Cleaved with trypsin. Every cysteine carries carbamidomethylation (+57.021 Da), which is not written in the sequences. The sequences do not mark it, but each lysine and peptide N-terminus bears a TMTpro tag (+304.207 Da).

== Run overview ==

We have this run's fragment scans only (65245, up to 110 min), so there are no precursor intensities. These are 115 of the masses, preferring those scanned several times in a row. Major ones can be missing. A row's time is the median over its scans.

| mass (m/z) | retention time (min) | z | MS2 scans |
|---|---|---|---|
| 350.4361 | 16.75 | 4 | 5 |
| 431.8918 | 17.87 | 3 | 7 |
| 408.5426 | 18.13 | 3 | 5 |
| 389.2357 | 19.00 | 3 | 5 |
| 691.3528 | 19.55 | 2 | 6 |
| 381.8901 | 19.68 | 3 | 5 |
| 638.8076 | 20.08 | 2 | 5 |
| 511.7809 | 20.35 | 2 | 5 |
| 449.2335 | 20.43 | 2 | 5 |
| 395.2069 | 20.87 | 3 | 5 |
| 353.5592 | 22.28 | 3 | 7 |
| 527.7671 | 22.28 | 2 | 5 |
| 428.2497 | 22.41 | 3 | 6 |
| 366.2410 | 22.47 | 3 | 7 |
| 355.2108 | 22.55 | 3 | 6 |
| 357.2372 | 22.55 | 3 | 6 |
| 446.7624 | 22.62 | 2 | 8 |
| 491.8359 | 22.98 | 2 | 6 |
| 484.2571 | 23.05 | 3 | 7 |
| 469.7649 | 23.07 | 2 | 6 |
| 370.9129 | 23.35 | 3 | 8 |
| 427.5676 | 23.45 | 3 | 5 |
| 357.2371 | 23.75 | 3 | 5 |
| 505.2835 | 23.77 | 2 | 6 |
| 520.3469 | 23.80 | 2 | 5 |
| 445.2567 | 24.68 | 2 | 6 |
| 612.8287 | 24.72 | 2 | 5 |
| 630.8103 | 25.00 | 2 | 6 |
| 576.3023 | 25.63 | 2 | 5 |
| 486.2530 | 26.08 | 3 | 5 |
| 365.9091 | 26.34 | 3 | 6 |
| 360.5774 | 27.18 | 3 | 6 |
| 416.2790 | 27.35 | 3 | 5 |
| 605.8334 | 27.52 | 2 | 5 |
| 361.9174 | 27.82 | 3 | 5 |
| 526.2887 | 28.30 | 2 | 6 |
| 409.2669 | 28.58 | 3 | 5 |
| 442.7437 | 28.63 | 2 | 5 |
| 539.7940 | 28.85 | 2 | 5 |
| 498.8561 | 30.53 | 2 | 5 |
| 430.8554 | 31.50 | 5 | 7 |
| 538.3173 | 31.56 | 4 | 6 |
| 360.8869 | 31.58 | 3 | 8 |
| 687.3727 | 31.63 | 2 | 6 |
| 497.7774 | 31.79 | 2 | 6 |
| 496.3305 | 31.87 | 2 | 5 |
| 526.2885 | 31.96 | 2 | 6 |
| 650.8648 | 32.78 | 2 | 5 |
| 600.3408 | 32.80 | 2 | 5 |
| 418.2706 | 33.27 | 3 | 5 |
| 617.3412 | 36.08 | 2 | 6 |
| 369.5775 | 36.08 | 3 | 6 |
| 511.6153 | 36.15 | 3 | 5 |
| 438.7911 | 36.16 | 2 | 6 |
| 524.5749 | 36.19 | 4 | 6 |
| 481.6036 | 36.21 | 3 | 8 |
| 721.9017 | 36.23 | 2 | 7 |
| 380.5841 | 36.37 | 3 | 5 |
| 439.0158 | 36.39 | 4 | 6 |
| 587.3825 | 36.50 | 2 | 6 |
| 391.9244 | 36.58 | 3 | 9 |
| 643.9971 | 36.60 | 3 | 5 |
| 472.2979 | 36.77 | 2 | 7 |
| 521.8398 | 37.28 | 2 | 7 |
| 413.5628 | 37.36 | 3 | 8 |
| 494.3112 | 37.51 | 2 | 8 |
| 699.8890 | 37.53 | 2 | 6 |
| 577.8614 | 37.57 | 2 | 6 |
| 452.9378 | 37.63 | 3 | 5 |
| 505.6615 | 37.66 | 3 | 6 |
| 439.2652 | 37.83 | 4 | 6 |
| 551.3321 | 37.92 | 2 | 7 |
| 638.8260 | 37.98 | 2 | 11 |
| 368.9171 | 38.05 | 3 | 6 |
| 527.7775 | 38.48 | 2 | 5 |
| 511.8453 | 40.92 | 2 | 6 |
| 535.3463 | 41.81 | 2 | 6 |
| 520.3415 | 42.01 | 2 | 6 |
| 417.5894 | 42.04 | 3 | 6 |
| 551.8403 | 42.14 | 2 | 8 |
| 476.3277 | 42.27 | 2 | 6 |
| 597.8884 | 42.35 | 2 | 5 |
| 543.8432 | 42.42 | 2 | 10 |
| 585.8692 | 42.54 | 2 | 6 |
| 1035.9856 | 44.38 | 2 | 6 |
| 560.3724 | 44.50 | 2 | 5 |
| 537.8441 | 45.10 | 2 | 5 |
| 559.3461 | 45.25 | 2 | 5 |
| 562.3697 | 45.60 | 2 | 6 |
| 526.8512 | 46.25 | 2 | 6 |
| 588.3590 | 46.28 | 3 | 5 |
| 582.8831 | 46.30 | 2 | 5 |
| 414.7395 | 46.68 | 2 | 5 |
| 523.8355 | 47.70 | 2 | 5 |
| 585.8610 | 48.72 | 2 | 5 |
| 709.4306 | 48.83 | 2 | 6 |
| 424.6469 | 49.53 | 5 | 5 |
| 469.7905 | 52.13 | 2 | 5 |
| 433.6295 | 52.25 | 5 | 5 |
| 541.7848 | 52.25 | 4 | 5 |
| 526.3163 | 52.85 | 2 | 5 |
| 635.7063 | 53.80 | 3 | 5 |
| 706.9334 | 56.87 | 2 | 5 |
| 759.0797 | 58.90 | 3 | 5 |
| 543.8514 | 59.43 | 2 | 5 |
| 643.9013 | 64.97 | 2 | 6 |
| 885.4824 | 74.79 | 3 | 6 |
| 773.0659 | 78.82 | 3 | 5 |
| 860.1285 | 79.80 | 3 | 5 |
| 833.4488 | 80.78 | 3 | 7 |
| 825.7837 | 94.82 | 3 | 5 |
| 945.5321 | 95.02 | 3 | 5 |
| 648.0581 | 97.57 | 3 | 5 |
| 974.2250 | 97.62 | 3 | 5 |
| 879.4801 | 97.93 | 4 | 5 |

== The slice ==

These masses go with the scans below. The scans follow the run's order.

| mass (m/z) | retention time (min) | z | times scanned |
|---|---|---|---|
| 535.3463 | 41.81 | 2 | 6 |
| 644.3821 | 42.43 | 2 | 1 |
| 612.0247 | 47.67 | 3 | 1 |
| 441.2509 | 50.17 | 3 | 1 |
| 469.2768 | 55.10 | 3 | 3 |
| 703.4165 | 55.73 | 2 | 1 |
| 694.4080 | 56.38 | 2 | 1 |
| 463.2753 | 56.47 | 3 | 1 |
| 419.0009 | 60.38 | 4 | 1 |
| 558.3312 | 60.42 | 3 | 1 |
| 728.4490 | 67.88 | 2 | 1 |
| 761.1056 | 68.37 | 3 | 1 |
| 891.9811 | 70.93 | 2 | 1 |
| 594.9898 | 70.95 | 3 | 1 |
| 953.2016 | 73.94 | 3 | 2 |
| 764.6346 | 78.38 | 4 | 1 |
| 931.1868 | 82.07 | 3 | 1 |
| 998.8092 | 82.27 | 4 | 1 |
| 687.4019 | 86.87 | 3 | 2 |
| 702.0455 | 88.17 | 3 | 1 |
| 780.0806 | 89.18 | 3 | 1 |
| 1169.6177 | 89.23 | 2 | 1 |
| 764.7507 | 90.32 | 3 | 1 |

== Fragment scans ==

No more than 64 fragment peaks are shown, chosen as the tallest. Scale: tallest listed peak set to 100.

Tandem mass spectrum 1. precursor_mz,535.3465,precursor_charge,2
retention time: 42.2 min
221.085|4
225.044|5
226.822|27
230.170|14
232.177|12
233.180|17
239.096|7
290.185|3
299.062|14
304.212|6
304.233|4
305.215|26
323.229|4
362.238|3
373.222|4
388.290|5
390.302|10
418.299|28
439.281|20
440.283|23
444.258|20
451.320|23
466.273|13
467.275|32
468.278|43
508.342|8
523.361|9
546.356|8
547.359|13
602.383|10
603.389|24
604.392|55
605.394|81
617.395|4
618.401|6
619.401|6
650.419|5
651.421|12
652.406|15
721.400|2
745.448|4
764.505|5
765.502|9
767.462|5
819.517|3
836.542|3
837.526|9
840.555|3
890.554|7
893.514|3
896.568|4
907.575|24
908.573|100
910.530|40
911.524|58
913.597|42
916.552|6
Rank 1: not identified

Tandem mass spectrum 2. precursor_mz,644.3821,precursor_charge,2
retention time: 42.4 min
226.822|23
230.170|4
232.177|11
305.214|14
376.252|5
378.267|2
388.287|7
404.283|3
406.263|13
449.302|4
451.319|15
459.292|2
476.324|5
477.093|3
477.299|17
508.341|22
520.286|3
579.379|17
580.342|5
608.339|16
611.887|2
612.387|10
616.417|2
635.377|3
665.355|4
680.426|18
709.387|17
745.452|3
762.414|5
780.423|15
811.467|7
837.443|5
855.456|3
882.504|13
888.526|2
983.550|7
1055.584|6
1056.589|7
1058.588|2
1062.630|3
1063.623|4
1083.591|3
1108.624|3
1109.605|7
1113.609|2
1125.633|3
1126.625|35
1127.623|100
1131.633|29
Rank 1: TAMTAGK
Assignment confidence: confident, 99%
Peak assignments:
ion	m/z
y_1	451.319
y_2	508.341
y_3	579.379
y_4	680.426
y_5	811.467
y_6	882.504
b_1	406.263
b_2	477.299
b_3	608.339
b_4	709.387
b_5	780.423
b_6	837.443
b_2-H2O	459.292
b_5-H2O	762.414
a_1	378.267
a_2	449.302
a_3	580.342
precursor-H2O^2	635.377
intact tag	305.214

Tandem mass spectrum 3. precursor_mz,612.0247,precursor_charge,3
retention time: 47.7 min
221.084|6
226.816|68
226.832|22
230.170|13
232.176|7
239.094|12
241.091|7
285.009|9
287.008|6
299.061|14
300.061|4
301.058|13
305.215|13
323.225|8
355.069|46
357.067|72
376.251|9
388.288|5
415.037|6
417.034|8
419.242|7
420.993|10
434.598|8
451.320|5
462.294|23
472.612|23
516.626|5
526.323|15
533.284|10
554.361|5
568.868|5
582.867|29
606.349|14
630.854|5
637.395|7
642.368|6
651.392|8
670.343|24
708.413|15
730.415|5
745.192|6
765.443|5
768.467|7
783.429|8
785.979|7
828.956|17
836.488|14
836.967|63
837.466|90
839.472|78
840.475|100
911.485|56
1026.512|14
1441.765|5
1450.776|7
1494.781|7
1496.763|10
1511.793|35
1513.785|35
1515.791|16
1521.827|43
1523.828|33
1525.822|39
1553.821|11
Rank 1: AKDQIHNMIR
Assignment confidence: confident, 99%
Peak assignments:
ion	m/z
y_3	419.242
y_4	533.284
y_5	670.343
y_6	783.429
y_7	911.485
y_8	1026.512
b_1	376.251
b_3^2	462.294
b_4^2	526.323
b_5^2	582.867
b_6^2	651.392
b_7^2	708.413
precursor-NH3^3	606.349
intact tag	305.215

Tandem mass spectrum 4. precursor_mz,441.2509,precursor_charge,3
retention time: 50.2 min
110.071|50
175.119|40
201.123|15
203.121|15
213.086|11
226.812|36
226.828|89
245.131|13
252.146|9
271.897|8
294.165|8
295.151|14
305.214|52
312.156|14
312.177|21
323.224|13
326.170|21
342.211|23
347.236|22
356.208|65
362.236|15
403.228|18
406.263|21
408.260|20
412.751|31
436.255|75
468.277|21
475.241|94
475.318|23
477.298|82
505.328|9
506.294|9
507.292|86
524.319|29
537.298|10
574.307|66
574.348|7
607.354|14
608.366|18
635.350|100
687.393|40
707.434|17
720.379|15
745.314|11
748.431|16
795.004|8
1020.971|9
Rank 1: MAQIVYHR
Assignment confidence: confident, 99%
Peak assignments:
ion	m/z
y_1	175.119
y_2	312.177
y_3	475.241
y_4	574.307
y_5	687.393
b_1	436.255
b_2	507.292
b_3	635.350
b_4	748.431
y_2-H2O	294.165
y_2-NH3	295.151
a_1	408.260
a_3	607.354
Imm-H	110.071
intact tag	305.214

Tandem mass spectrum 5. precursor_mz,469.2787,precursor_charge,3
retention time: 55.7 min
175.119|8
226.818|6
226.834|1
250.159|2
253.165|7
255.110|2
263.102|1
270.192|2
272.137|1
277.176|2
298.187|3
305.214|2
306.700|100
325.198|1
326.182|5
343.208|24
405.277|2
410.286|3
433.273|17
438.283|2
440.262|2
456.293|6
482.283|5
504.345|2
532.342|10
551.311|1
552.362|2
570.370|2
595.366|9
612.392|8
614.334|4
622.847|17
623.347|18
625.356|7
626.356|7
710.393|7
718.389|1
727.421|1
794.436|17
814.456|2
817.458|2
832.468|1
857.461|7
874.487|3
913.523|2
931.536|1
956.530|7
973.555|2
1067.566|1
Rank 1: QVFDLRPAR
Assignment confidence: confident, 99%
Peak assignments:
ion	m/z
y_1	175.119
y_3	343.208
y_4^2	250.159
y_5	612.392
y_5^2	306.700
y_6	727.421
y_7	874.487
y_8	973.555
b_1	433.273
b_2	532.342
b_4	794.436
y_3-H2O	325.198
y_3-NH3	326.182
y_4-NH3	482.283
y_5-NH3	595.366
y_5-NH3^2	298.187
y_6-NH3	710.393
y_7-NH3	857.461
y_8-NH3	956.530
a_1	405.277
a_2	504.345
internal FD	263.102
internal LR	270.192
internal LRPA	438.283
intact tag	305.214

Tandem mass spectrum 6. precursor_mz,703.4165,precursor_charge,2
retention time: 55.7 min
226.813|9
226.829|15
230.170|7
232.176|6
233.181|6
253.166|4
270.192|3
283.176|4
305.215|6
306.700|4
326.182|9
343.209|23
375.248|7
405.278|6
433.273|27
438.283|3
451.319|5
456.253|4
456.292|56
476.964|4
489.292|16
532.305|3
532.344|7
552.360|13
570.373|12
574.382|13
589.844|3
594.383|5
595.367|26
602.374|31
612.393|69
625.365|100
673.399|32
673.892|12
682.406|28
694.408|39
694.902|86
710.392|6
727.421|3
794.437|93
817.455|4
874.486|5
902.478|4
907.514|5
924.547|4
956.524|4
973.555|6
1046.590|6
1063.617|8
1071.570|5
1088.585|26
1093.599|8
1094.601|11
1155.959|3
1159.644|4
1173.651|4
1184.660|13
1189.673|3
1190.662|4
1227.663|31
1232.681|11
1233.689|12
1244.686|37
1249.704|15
Same neutral mass as scan 5, at another charge and at about the same time. Recurring here: scan 5's b_2, b_4, y_3, y_5, y_5^2, y_6, y_7 and y_8.
Rank 1: QVFDLRPAR
Assignment confidence: confident, 99%
Peak assignments:
ion	m/z
y_3	343.209
y_5	612.393
y_5^2	306.700
y_6	727.421
y_7	874.486
y_8	973.555
b_1	433.273
b_2	532.344
b_4	794.437
b_5	907.514
b_6	1063.617
b_6^2	532.305
y_3-NH3	326.182
y_5-NH3	595.367
y_6-NH3	710.392
y_8-NH3	956.524
b_6-NH3	1046.590
a_1	405.278
precursor-H2O^2	694.408
precursor-NH3^2	694.902
internal LR	270.192
internal LRPA	438.283
intact tag	305.215

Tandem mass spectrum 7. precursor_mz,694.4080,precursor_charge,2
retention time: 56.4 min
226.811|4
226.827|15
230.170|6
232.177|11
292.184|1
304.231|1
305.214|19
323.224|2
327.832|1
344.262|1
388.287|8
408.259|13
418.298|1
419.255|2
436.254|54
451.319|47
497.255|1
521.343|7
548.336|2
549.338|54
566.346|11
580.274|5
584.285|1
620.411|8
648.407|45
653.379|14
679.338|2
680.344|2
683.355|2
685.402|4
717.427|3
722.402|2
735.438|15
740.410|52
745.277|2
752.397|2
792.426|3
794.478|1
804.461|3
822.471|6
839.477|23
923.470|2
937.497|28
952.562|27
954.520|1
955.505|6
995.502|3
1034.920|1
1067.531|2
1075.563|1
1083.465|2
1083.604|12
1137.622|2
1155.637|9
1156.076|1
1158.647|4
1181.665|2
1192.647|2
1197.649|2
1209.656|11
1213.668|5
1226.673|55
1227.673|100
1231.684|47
Rank 1: MLVSSDK
Assignment confidence: confident, 99%
Peak assignments:
ion	m/z
y_1	451.319
y_2	566.346
y_3	653.379
y_4	740.410
y_5	839.477
y_6	952.562
b_1	436.254
b_2	549.338
b_3	648.407
b_4	735.438
b_5	822.471
b_6	937.497
y_2-H2O	548.336
y_4-H2O	722.402
b_4-H2O	717.427
b_5-H2O	804.461
a_1	408.259
a_2	521.343
a_3	620.411
a_5	794.478
precursor-H2O^2	685.402
intact tag	305.214

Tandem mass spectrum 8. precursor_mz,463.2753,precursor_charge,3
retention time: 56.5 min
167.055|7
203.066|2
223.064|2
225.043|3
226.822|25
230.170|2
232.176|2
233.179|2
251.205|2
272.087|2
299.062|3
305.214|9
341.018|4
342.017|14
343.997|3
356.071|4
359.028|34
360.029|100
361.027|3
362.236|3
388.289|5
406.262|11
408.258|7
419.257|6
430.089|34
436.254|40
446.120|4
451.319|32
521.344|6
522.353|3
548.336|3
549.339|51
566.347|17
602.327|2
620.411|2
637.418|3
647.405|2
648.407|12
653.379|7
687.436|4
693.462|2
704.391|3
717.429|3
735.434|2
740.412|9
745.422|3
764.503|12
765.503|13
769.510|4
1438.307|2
Same neutral mass as scan 7, in a different charge state and at about the same time. Recurring here: scan 7's b_1, b_2, b_3, b_4, y_1, y_2, y_3 and y_4.
Rank 1: MLVSSDK
Assignment confidence: confident, 99%
Peak assignments:
ion	m/z
y_1	451.319
y_2	566.347
y_3	653.379
y_4	740.412
b_1	436.254
b_2	549.339
b_3	648.407
b_4	735.434
y_2-H2O	548.336
b_4-H2O	717.429
a_1	408.258
a_2	521.344
a_3	620.411
intact tag	305.214

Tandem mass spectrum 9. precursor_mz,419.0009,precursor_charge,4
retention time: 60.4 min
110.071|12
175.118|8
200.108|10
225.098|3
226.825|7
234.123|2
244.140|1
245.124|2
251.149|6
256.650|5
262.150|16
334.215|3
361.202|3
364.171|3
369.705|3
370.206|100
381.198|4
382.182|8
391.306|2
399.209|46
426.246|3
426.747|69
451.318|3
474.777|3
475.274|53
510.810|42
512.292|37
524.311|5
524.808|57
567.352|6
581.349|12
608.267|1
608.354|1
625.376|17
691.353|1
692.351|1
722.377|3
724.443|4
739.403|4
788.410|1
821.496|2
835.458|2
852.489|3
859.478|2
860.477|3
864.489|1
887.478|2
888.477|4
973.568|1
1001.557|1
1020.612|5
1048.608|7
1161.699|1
Rank 1: RYDLPVILHSR
Assignment confidence: confident, 99%
Peak assignments:
ion	m/z
y_1	175.118
y_2	262.150
y_3	399.209
y_3^2	200.108
y_4	512.292
y_4^2	256.650
y_5	625.376
y_6	724.443
y_7	821.496
b_3	739.403
b_3^2	370.206
b_4	852.489
b_4^2	426.747
b_5^2	475.274
b_6	1048.608
b_6^2	524.808
b_7	1161.699
b_7^2	581.349
y_2-H2O	244.140
y_2-NH3	245.124
y_3-H2O	381.198
y_3-NH3	382.182
y_5-NH3	608.354
b_3-NH3	722.377
b_3-H2O^2	361.202
b_4-NH3	835.458
a_6	1020.612
internal HS	225.098
internal LH	251.149
Imm-H	110.071

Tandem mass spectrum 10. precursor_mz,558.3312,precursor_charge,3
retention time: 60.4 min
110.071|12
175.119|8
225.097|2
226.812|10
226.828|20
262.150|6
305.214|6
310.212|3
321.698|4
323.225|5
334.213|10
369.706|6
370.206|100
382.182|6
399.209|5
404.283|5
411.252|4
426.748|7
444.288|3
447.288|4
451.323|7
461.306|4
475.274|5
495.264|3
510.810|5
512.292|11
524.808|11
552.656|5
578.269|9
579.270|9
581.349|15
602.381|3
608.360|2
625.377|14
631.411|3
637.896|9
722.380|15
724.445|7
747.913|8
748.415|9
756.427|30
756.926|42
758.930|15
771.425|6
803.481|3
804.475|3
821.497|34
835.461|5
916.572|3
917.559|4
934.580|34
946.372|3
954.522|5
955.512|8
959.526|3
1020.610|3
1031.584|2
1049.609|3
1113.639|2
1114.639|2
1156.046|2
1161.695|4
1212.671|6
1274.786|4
The same neutral mass as scan 9, in a different charge state and at about the same time. The peaks in common include that scan's b_7^2, y_1, y_2, y_3, y_4, y_5, y_6 and y_7.
Rank 1: RYDLPVILHSR
Assignment confidence: confident, 99%
Peak assignments:
ion	m/z
y_1	175.119
y_2	262.150
y_3	399.209
y_4	512.292
y_5	625.377
y_6	724.445
y_7	821.497
y_7^2	411.252
y_8	934.580
y_9	1049.609
y_10	1212.671
b_3^2	370.206
b_4^2	426.748
b_5^2	475.274
b_6^2	524.808
b_7	1161.695
b_7^2	581.349
b_8	1274.786
b_8^2	637.896
y_3-NH3	382.182
y_4-NH3	495.264
y_7-H2O	803.481
y_7-NH3	804.475
y_8-H2O	916.572
y_8-NH3	917.559
b_3-NH3	722.380
b_4-NH3	835.461
b_6-NH3	1031.584
precursor-NH3^3	552.656
internal HS	225.097
internal LPV	310.212
Imm-H	110.071
intact tag	305.214

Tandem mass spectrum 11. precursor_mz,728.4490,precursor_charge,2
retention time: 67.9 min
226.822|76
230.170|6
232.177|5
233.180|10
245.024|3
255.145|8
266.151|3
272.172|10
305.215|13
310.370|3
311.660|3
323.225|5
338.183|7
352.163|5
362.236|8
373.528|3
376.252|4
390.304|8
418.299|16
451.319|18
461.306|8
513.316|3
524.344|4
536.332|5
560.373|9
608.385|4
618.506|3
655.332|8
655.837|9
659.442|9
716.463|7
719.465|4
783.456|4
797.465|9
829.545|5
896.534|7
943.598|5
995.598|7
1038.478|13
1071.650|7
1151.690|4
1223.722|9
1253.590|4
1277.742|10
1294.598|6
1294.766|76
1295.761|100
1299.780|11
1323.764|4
Rank 1: GVVVGLNQIPR
Assignment confidence: confident, 99%
Peak assignments:
ion	m/z
y_2	272.172
y_4	513.316
y_7	797.465
y_8	896.534
y_9	995.598
b_1	362.236
b_2	461.306
b_3	560.373
b_4	659.442
b_5	716.463
b_6	829.545
b_7	943.598
b_8	1071.650
y_2-NH3	255.145
intact tag	305.215

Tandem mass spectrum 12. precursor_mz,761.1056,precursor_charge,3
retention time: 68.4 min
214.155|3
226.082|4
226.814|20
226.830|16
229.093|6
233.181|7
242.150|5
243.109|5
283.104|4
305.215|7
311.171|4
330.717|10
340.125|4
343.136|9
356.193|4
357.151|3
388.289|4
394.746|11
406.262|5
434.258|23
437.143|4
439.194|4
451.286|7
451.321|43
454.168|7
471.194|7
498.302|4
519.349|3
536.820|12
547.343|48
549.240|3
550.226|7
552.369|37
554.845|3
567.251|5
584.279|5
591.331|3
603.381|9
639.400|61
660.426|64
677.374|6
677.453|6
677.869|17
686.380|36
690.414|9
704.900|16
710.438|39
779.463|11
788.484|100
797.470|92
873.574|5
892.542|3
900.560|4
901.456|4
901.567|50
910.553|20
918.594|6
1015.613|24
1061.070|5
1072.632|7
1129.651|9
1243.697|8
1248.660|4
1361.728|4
Rank 1: EILQINGGNQLSASTK
Assignment confidence: confident, 99%
Peak assignments:
ion	m/z
y_1	451.321
y_2	552.369
y_3	639.400
y_4	710.438
y_5	797.470
y_6	910.553
b_1	434.258
b_2	547.343
b_3	660.426
b_4	788.484
b_5	901.567
b_6	1015.613
b_7	1072.632
b_8	1129.651
b_9	1243.697
y_5-H2O	779.463
y_6-H2O	892.542
a_1	406.262
a_2	519.349
a_5	873.574
internal LQ-CO	214.155
internal NGG	229.093
internal LQ	242.150
internal NQ	243.109
internal NGGN	343.136
internal QIN	356.193
internal GGNQ	357.151
intact tag	305.215

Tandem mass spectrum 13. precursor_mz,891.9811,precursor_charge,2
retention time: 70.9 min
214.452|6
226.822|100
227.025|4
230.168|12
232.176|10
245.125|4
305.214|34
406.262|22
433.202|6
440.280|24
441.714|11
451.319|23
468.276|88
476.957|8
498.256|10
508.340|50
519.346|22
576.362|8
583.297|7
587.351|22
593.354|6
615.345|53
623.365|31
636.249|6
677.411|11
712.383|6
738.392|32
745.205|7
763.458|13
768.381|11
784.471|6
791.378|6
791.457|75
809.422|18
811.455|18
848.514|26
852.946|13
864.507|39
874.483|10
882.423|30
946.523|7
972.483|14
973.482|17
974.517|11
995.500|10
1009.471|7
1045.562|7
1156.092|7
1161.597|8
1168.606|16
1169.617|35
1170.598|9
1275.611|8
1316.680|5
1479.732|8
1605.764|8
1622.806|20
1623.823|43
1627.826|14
Rank 1: YFPVYAN[+0.9840]DGK
Assignment confidence: confident, 99%
Peak assignments:
ion	m/z
y_1	451.319
y_2	508.340
y_3	623.365
y_4	738.392
y_5	809.422
y_6	972.483
y_8	1168.606
b_1	468.276
b_2	615.345
b_3	712.383
b_4	811.455
b_5	974.517
b_6	1045.562
b_8	1275.611
a_1	440.280
a_2	587.351
intact tag	305.214
y_6 iso1	973.482

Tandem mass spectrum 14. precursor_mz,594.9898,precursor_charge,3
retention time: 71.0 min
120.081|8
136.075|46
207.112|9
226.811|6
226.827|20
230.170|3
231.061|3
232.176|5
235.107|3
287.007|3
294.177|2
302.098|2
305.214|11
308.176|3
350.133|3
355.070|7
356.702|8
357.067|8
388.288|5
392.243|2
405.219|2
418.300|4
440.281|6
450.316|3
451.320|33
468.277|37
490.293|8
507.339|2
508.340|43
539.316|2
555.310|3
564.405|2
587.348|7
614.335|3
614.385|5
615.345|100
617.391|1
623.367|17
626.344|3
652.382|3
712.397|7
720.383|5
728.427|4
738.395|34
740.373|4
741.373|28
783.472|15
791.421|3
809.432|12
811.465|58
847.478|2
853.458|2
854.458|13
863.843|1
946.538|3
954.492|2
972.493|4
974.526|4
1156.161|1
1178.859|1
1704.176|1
The same neutral mass as scan 13, in a different charge state and at about the same time. Shared peaks include that scan's b_4, b_5, y_1, y_2, y_3, y_4, y_5 and y_6.
Rank 1: YFPVYAN[+0.9840]DGK
Assignment confidence: confident, 99%
Peak assignments:
ion	m/z
y_1	451.320
y_2	508.340
y_3	623.367
y_4	738.395
y_5	809.432
y_5^2	405.219
y_6	972.493
b_1	468.277
b_2	615.345
b_3	712.397
b_4	811.465
b_5	974.526
y_4-H2O	720.383
y_5-H2O	791.421
a_1	440.281
a_2	587.348
a_4	783.472
a_5	946.538
internal YA-CO	207.112
internal N[+0.9840]D	231.061
internal YA	235.107
internal AN[+0.9840]D	302.098
internal YAN[+0.9840]	350.133
Imm-F	120.081
Imm-Y	136.075
intact tag	305.214

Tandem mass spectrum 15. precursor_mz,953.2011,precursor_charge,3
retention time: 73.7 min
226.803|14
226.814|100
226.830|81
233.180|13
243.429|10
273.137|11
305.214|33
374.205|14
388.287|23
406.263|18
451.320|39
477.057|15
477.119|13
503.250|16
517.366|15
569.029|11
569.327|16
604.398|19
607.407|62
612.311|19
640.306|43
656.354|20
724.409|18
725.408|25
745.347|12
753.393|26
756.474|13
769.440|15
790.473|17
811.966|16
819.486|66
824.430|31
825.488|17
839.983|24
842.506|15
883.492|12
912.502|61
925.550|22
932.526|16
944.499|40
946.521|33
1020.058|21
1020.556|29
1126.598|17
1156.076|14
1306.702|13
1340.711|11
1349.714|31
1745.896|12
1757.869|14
Rank 1: TYSINEGNYIKFPN[+0.9840]GVK
Assignment confidence: probable, 90%
Peak assignments:
ion	m/z
y_1	451.320
y_3	607.407
y_5	819.486
y_8^2	756.474
b_1	406.263
b_2	569.327
b_3	656.354
b_4	769.440
b_5	883.492
b_11^2	946.521
b_12^2	1020.058
intact tag	305.214
b_12^2 iso1	1020.556

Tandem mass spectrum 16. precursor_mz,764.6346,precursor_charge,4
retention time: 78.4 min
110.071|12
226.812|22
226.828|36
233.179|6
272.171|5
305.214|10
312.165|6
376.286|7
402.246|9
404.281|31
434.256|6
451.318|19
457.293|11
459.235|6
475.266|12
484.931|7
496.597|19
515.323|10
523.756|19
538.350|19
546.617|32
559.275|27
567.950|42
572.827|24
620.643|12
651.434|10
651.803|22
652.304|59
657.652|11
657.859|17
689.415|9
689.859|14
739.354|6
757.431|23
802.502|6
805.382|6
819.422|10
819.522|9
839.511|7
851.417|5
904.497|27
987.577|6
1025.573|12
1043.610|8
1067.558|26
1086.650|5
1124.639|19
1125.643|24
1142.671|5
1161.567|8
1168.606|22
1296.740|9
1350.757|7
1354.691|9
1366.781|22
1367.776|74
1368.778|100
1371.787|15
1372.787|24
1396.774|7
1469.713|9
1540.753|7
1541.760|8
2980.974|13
Rank 1: EYKDM[+15.9949]SHADWTYFNQLLNR
Assignment confidence: confident, 99%
Peak assignments:
ion	m/z
y_3	402.246
y_4	515.323
y_6	757.431
y_7	904.497
y_8	1067.558
y_9	1168.606
y_10	1354.691
y_11	1469.713
y_12	1540.753
b_1	434.256
b_4^2	572.827
b_6^2	689.859
b_9^2	851.417
b_9^3	567.950
Imm-H	110.071
intact tag	305.214
y_12 iso1	1541.760

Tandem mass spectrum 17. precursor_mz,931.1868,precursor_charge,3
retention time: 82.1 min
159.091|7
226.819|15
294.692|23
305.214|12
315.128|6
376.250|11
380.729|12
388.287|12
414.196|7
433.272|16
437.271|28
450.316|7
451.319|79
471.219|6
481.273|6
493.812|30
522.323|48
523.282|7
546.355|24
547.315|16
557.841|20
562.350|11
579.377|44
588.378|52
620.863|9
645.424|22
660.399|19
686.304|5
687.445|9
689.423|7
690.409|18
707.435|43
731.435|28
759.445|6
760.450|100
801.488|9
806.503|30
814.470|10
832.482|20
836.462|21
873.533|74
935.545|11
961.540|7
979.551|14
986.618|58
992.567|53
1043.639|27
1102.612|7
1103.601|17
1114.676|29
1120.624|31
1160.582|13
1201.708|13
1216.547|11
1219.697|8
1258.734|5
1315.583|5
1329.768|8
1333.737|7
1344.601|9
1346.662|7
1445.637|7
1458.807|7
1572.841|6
Rank 1: AGLVDILGASGAENVQGEVQQK
Assignment confidence: confident, 99%
Peak assignments:
ion	m/z
y_1	451.319
y_2	579.377
y_3	707.435
y_4	806.503
y_5	935.545
y_6	992.567
y_7	1120.624
y_8	1219.697
y_9	1333.737
b_1	376.250
b_2	433.272
b_3	546.355
b_4	645.424
b_5	760.450
b_6	873.533
b_7	986.618
b_8	1043.639
b_9	1114.676
b_10	1201.708
b_11	1258.734
b_12	1329.768
b_13	1458.807
b_14	1572.841
y_2-NH3	562.350
y_3-H2O	689.423
y_3-NH3	690.409
y_7-H2O	1102.612
y_7-NH3	1103.601
internal AEN	315.128
internal AENV	414.196
internal ENVQ	471.219
intact tag	305.214

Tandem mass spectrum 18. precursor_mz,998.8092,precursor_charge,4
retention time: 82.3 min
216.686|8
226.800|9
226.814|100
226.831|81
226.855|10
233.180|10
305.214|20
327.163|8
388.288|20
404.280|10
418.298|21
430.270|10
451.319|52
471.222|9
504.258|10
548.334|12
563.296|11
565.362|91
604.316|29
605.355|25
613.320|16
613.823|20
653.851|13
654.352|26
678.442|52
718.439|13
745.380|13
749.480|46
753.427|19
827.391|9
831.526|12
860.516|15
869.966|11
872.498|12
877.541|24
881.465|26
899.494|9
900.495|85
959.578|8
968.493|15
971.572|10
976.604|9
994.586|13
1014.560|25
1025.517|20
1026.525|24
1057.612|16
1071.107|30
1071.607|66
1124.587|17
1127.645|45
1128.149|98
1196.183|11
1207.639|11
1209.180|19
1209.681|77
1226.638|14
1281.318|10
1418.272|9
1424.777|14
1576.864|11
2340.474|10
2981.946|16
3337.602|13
Rank 1: IEGGGYSGVTVVGDKLIYPTTNGEVQALNK
Assignment confidence: confident, 99%
Peak assignments:
ion	m/z
y_1	451.319
y_2	565.362
y_3	678.442
y_4	749.480
y_5	877.541
y_6	976.604
y_13^2	869.966
b_1	418.298
b_6	881.465
b_7	968.493
b_8	1025.517
b_9	1124.587
b_15^2	1014.560
b_16^2	1071.107
b_17^2	1127.645
b_18^2	1209.180
y_2-NH3	548.334
y_5-NH3	860.516
y_6-NH3	959.578
internal PTTNG	471.222
internal GDK	605.355
internal GDKL	718.439
intact tag	305.214
b_8 iso1	1026.525
b_16^2 iso1	1071.607
b_17^2 iso1	1128.149

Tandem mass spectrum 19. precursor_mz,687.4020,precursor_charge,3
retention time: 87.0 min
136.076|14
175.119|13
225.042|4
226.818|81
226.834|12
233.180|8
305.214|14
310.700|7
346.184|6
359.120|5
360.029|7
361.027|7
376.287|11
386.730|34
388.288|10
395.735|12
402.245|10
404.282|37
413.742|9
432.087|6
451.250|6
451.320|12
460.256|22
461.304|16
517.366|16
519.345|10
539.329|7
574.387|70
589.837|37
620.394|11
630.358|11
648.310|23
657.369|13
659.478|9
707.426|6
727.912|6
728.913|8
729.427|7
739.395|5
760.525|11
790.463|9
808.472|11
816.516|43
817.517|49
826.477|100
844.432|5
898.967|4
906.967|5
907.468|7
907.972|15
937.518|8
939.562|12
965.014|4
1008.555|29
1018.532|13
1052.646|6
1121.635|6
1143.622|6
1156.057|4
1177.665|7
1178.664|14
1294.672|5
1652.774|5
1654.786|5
Rank 1: TITSTEALLPVLDQVR
Assignment confidence: confident, 99%
Peak assignments:
ion	m/z
y_1	175.119
y_3	402.245
y_5	630.358
y_6	729.427
y_7	826.477
y_7^2	413.742
y_8	939.562
y_9	1052.646
b_2	519.345
b_3	620.394
b_4	707.426
b_5	808.472
b_6	937.518
b_7	1008.555
b_8	1121.635
b_5-H2O	790.463
intact tag	305.214
Likely interfering peptide: VLGLELGADDYLPKPFNDR [z=4] - b_2 517.366, b_3 574.387, y_5 648.310, b_5 816.516, y_7 1177.665

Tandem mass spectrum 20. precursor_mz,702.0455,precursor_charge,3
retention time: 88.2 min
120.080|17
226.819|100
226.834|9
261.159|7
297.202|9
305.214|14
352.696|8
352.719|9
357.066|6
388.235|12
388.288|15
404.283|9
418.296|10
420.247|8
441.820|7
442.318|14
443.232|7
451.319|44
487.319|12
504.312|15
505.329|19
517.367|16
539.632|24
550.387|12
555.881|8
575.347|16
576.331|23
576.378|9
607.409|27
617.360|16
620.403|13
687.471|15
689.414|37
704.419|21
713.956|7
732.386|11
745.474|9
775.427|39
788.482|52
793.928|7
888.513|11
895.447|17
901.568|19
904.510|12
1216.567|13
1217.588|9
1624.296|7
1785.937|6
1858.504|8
Rank 1: LSAQAISSFYDEVTLR
Assignment confidence: confident, 99%
Peak assignments:
ion	m/z
y_5	617.360
y_6	732.386
y_7	895.447
y_10	1216.567
b_1	418.296
b_2	505.329
b_4	704.419
b_2-H2O	487.319
Imm-F	120.080
intact tag	305.214

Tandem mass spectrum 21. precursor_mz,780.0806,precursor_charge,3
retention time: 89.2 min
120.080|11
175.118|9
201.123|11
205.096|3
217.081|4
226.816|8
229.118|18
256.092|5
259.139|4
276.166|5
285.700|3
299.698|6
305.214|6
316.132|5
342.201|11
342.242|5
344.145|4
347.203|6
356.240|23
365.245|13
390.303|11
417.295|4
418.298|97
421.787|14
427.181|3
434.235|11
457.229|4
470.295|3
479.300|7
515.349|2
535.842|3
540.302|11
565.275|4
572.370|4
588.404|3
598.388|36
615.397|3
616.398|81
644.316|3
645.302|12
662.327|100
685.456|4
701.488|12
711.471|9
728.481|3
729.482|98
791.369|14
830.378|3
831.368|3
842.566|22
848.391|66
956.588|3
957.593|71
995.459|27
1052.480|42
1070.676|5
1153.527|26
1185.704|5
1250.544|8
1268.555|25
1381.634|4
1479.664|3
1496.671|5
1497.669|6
Rank 1: LPTIIDIDTGFGEPMSATR
Assignment confidence: confident, 99%
Peak assignments:
ion	m/z
y_1	175.118
y_2	276.166
y_3	347.203
y_4	434.235
y_5	565.275
y_6	662.327
y_7	791.369
y_8	848.391
y_9	995.459
y_10	1052.480
y_11	1153.527
y_12	1268.555
y_13	1381.634
y_14	1496.671
b_1	418.298
b_2	515.349
b_3	616.398
b_4	729.482
b_5	842.566
b_6	957.593
b_7	1070.676
b_8	1185.704
y_2-NH3	259.139
y_6-H2O	644.316
y_6-NH3	645.302
y_8-H2O	830.378
y_8-NH3	831.368
y_12-H2O	1250.544
b_3-H2O	598.388
b_4-H2O	711.471
a_1	390.303
a_3	588.404
a_4	701.488
internal ID-CO	201.123
internal GF	205.096
internal DT	217.081
internal ID	229.118
internal PMS	316.132
internal IID	342.201
internal DID	344.145
internal IDID	457.229
internal PTIID	540.302
Imm-F	120.080
intact tag	305.214
y_14 iso1	1497.669

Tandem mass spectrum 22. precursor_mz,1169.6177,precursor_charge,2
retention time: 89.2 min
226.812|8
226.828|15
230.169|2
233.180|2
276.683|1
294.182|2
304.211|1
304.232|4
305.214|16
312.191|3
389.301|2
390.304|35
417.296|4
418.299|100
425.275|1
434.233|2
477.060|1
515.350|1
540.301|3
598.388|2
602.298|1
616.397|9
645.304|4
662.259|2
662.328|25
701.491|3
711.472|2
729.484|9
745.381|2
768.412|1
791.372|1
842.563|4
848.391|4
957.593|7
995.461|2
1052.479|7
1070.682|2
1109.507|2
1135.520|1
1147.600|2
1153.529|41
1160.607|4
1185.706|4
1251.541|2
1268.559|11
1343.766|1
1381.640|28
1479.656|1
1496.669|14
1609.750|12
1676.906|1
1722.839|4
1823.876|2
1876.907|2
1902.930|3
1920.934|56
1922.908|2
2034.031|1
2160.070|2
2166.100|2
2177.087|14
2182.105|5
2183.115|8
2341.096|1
The same neutral mass as scan 21, in a different charge state and at about the same time. Shared peaks include that scan's y_7, y_8, y_9, y_10, y_11, y_12, y_13 and y_14.
Rank 1: LPTIIDIDTGFGEPMSATR
Assignment confidence: confident, 99%
Peak assignments:
ion	m/z
y_4	434.233
y_6	662.328
y_7	791.372
y_8	848.391
y_9	995.461
y_10	1052.479
y_11	1153.529
y_12	1268.559
y_13	1381.640
y_14	1496.669
y_15	1609.750
y_16	1722.839
y_17	1823.876
y_18	1920.934
b_1	418.299
b_2	515.350
b_3	616.397
b_4	729.484
b_5	842.563
b_6	957.593
b_7	1070.682
b_8	1185.706
b_10	1343.766
b_13	1676.906
y_6-NH3	645.304
y_11-H2O	1135.520
y_12-NH3	1251.541
y_18-H2O	1902.930
b_3-H2O	598.388
b_4-H2O	711.472
a_1	390.304
a_4	701.491
precursor-H2O^2	1160.607
internal PTI-H2O	294.182
internal PTI	312.191
internal PTII	425.275
internal PTIID	540.301
intact tag	305.214

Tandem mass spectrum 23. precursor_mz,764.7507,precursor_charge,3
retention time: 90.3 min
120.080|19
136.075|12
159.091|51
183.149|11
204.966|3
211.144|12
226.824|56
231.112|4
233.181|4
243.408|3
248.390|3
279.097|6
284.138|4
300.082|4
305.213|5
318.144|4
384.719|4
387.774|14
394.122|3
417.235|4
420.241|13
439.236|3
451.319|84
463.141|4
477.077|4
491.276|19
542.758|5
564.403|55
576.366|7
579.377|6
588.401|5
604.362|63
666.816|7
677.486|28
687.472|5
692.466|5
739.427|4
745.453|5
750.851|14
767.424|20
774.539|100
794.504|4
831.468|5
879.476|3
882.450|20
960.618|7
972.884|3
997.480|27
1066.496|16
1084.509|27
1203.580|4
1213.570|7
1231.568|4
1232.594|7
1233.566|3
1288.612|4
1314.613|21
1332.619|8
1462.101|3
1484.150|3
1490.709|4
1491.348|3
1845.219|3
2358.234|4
Rank 1: DALYDDSFTWPLIK
Assignment confidence: confident, 99%
Peak assignments:
ion	m/z
y_1	451.319
y_2	564.403
y_3	677.486
y_4	774.539
y_4^2	387.774
y_5	960.618
b_1	420.241
b_2	491.276
b_3	604.362
b_4	767.424
b_5	882.450
b_6	997.480
b_7	1084.509
b_8	1231.568
b_9	1332.619
b_7-H2O	1066.496
b_8-H2O	1213.570
b_9-H2O	1314.613
a_3	576.366
a_4	739.427
a_8	1203.580
internal PL-CO	183.149
internal PL	211.144
internal YD	279.097
internal WP	284.138
internal YDD	394.122
Imm-F	120.080
Imm-Y	136.075
Imm-W	159.091
intact tag	305.213

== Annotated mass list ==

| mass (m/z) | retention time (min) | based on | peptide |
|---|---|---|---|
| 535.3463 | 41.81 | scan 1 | no label |
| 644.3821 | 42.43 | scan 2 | TAMTAGK |
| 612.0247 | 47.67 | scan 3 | AKDQIHNMIR |
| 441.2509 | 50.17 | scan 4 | MAQIVYHR |
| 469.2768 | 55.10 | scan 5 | QVFDLRPAR |
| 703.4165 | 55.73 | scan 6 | QVFDLRPAR |
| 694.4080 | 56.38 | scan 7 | MLVSSDK |
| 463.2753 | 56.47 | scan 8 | MLVSSDK |
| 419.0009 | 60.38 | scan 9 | RYDLPVILHSR |
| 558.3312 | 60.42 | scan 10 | RYDLPVILHSR |
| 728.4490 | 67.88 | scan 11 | GVVVGLNQIPR |
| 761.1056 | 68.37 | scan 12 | EILQINGGNQLSASTK |
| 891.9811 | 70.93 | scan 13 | YFPVYAN[+0.9840]DGK |
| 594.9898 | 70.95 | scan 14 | YFPVYAN[+0.9840]DGK |
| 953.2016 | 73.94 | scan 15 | TYSINEGNYIKFPN[+0.9840]GVK |
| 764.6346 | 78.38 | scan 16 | EYKDM[+15.9949]SHADWTYFNQLLNR |
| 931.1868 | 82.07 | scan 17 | AGLVDILGASGAENVQGEVQQK |
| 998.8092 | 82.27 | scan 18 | IEGGGYSGVTVVGDKLIYPTTNGEVQALNK |
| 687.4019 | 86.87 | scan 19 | TITSTEALLPVLDQVR |
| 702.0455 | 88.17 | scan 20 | LSAQAISSFYDEVTLR |
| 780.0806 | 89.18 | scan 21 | LPTIIDIDTGFGEPMSATR |
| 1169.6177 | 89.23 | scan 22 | LPTIIDIDTGFGEPMSATR |
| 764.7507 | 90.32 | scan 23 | DALYDDSFTWPLIK |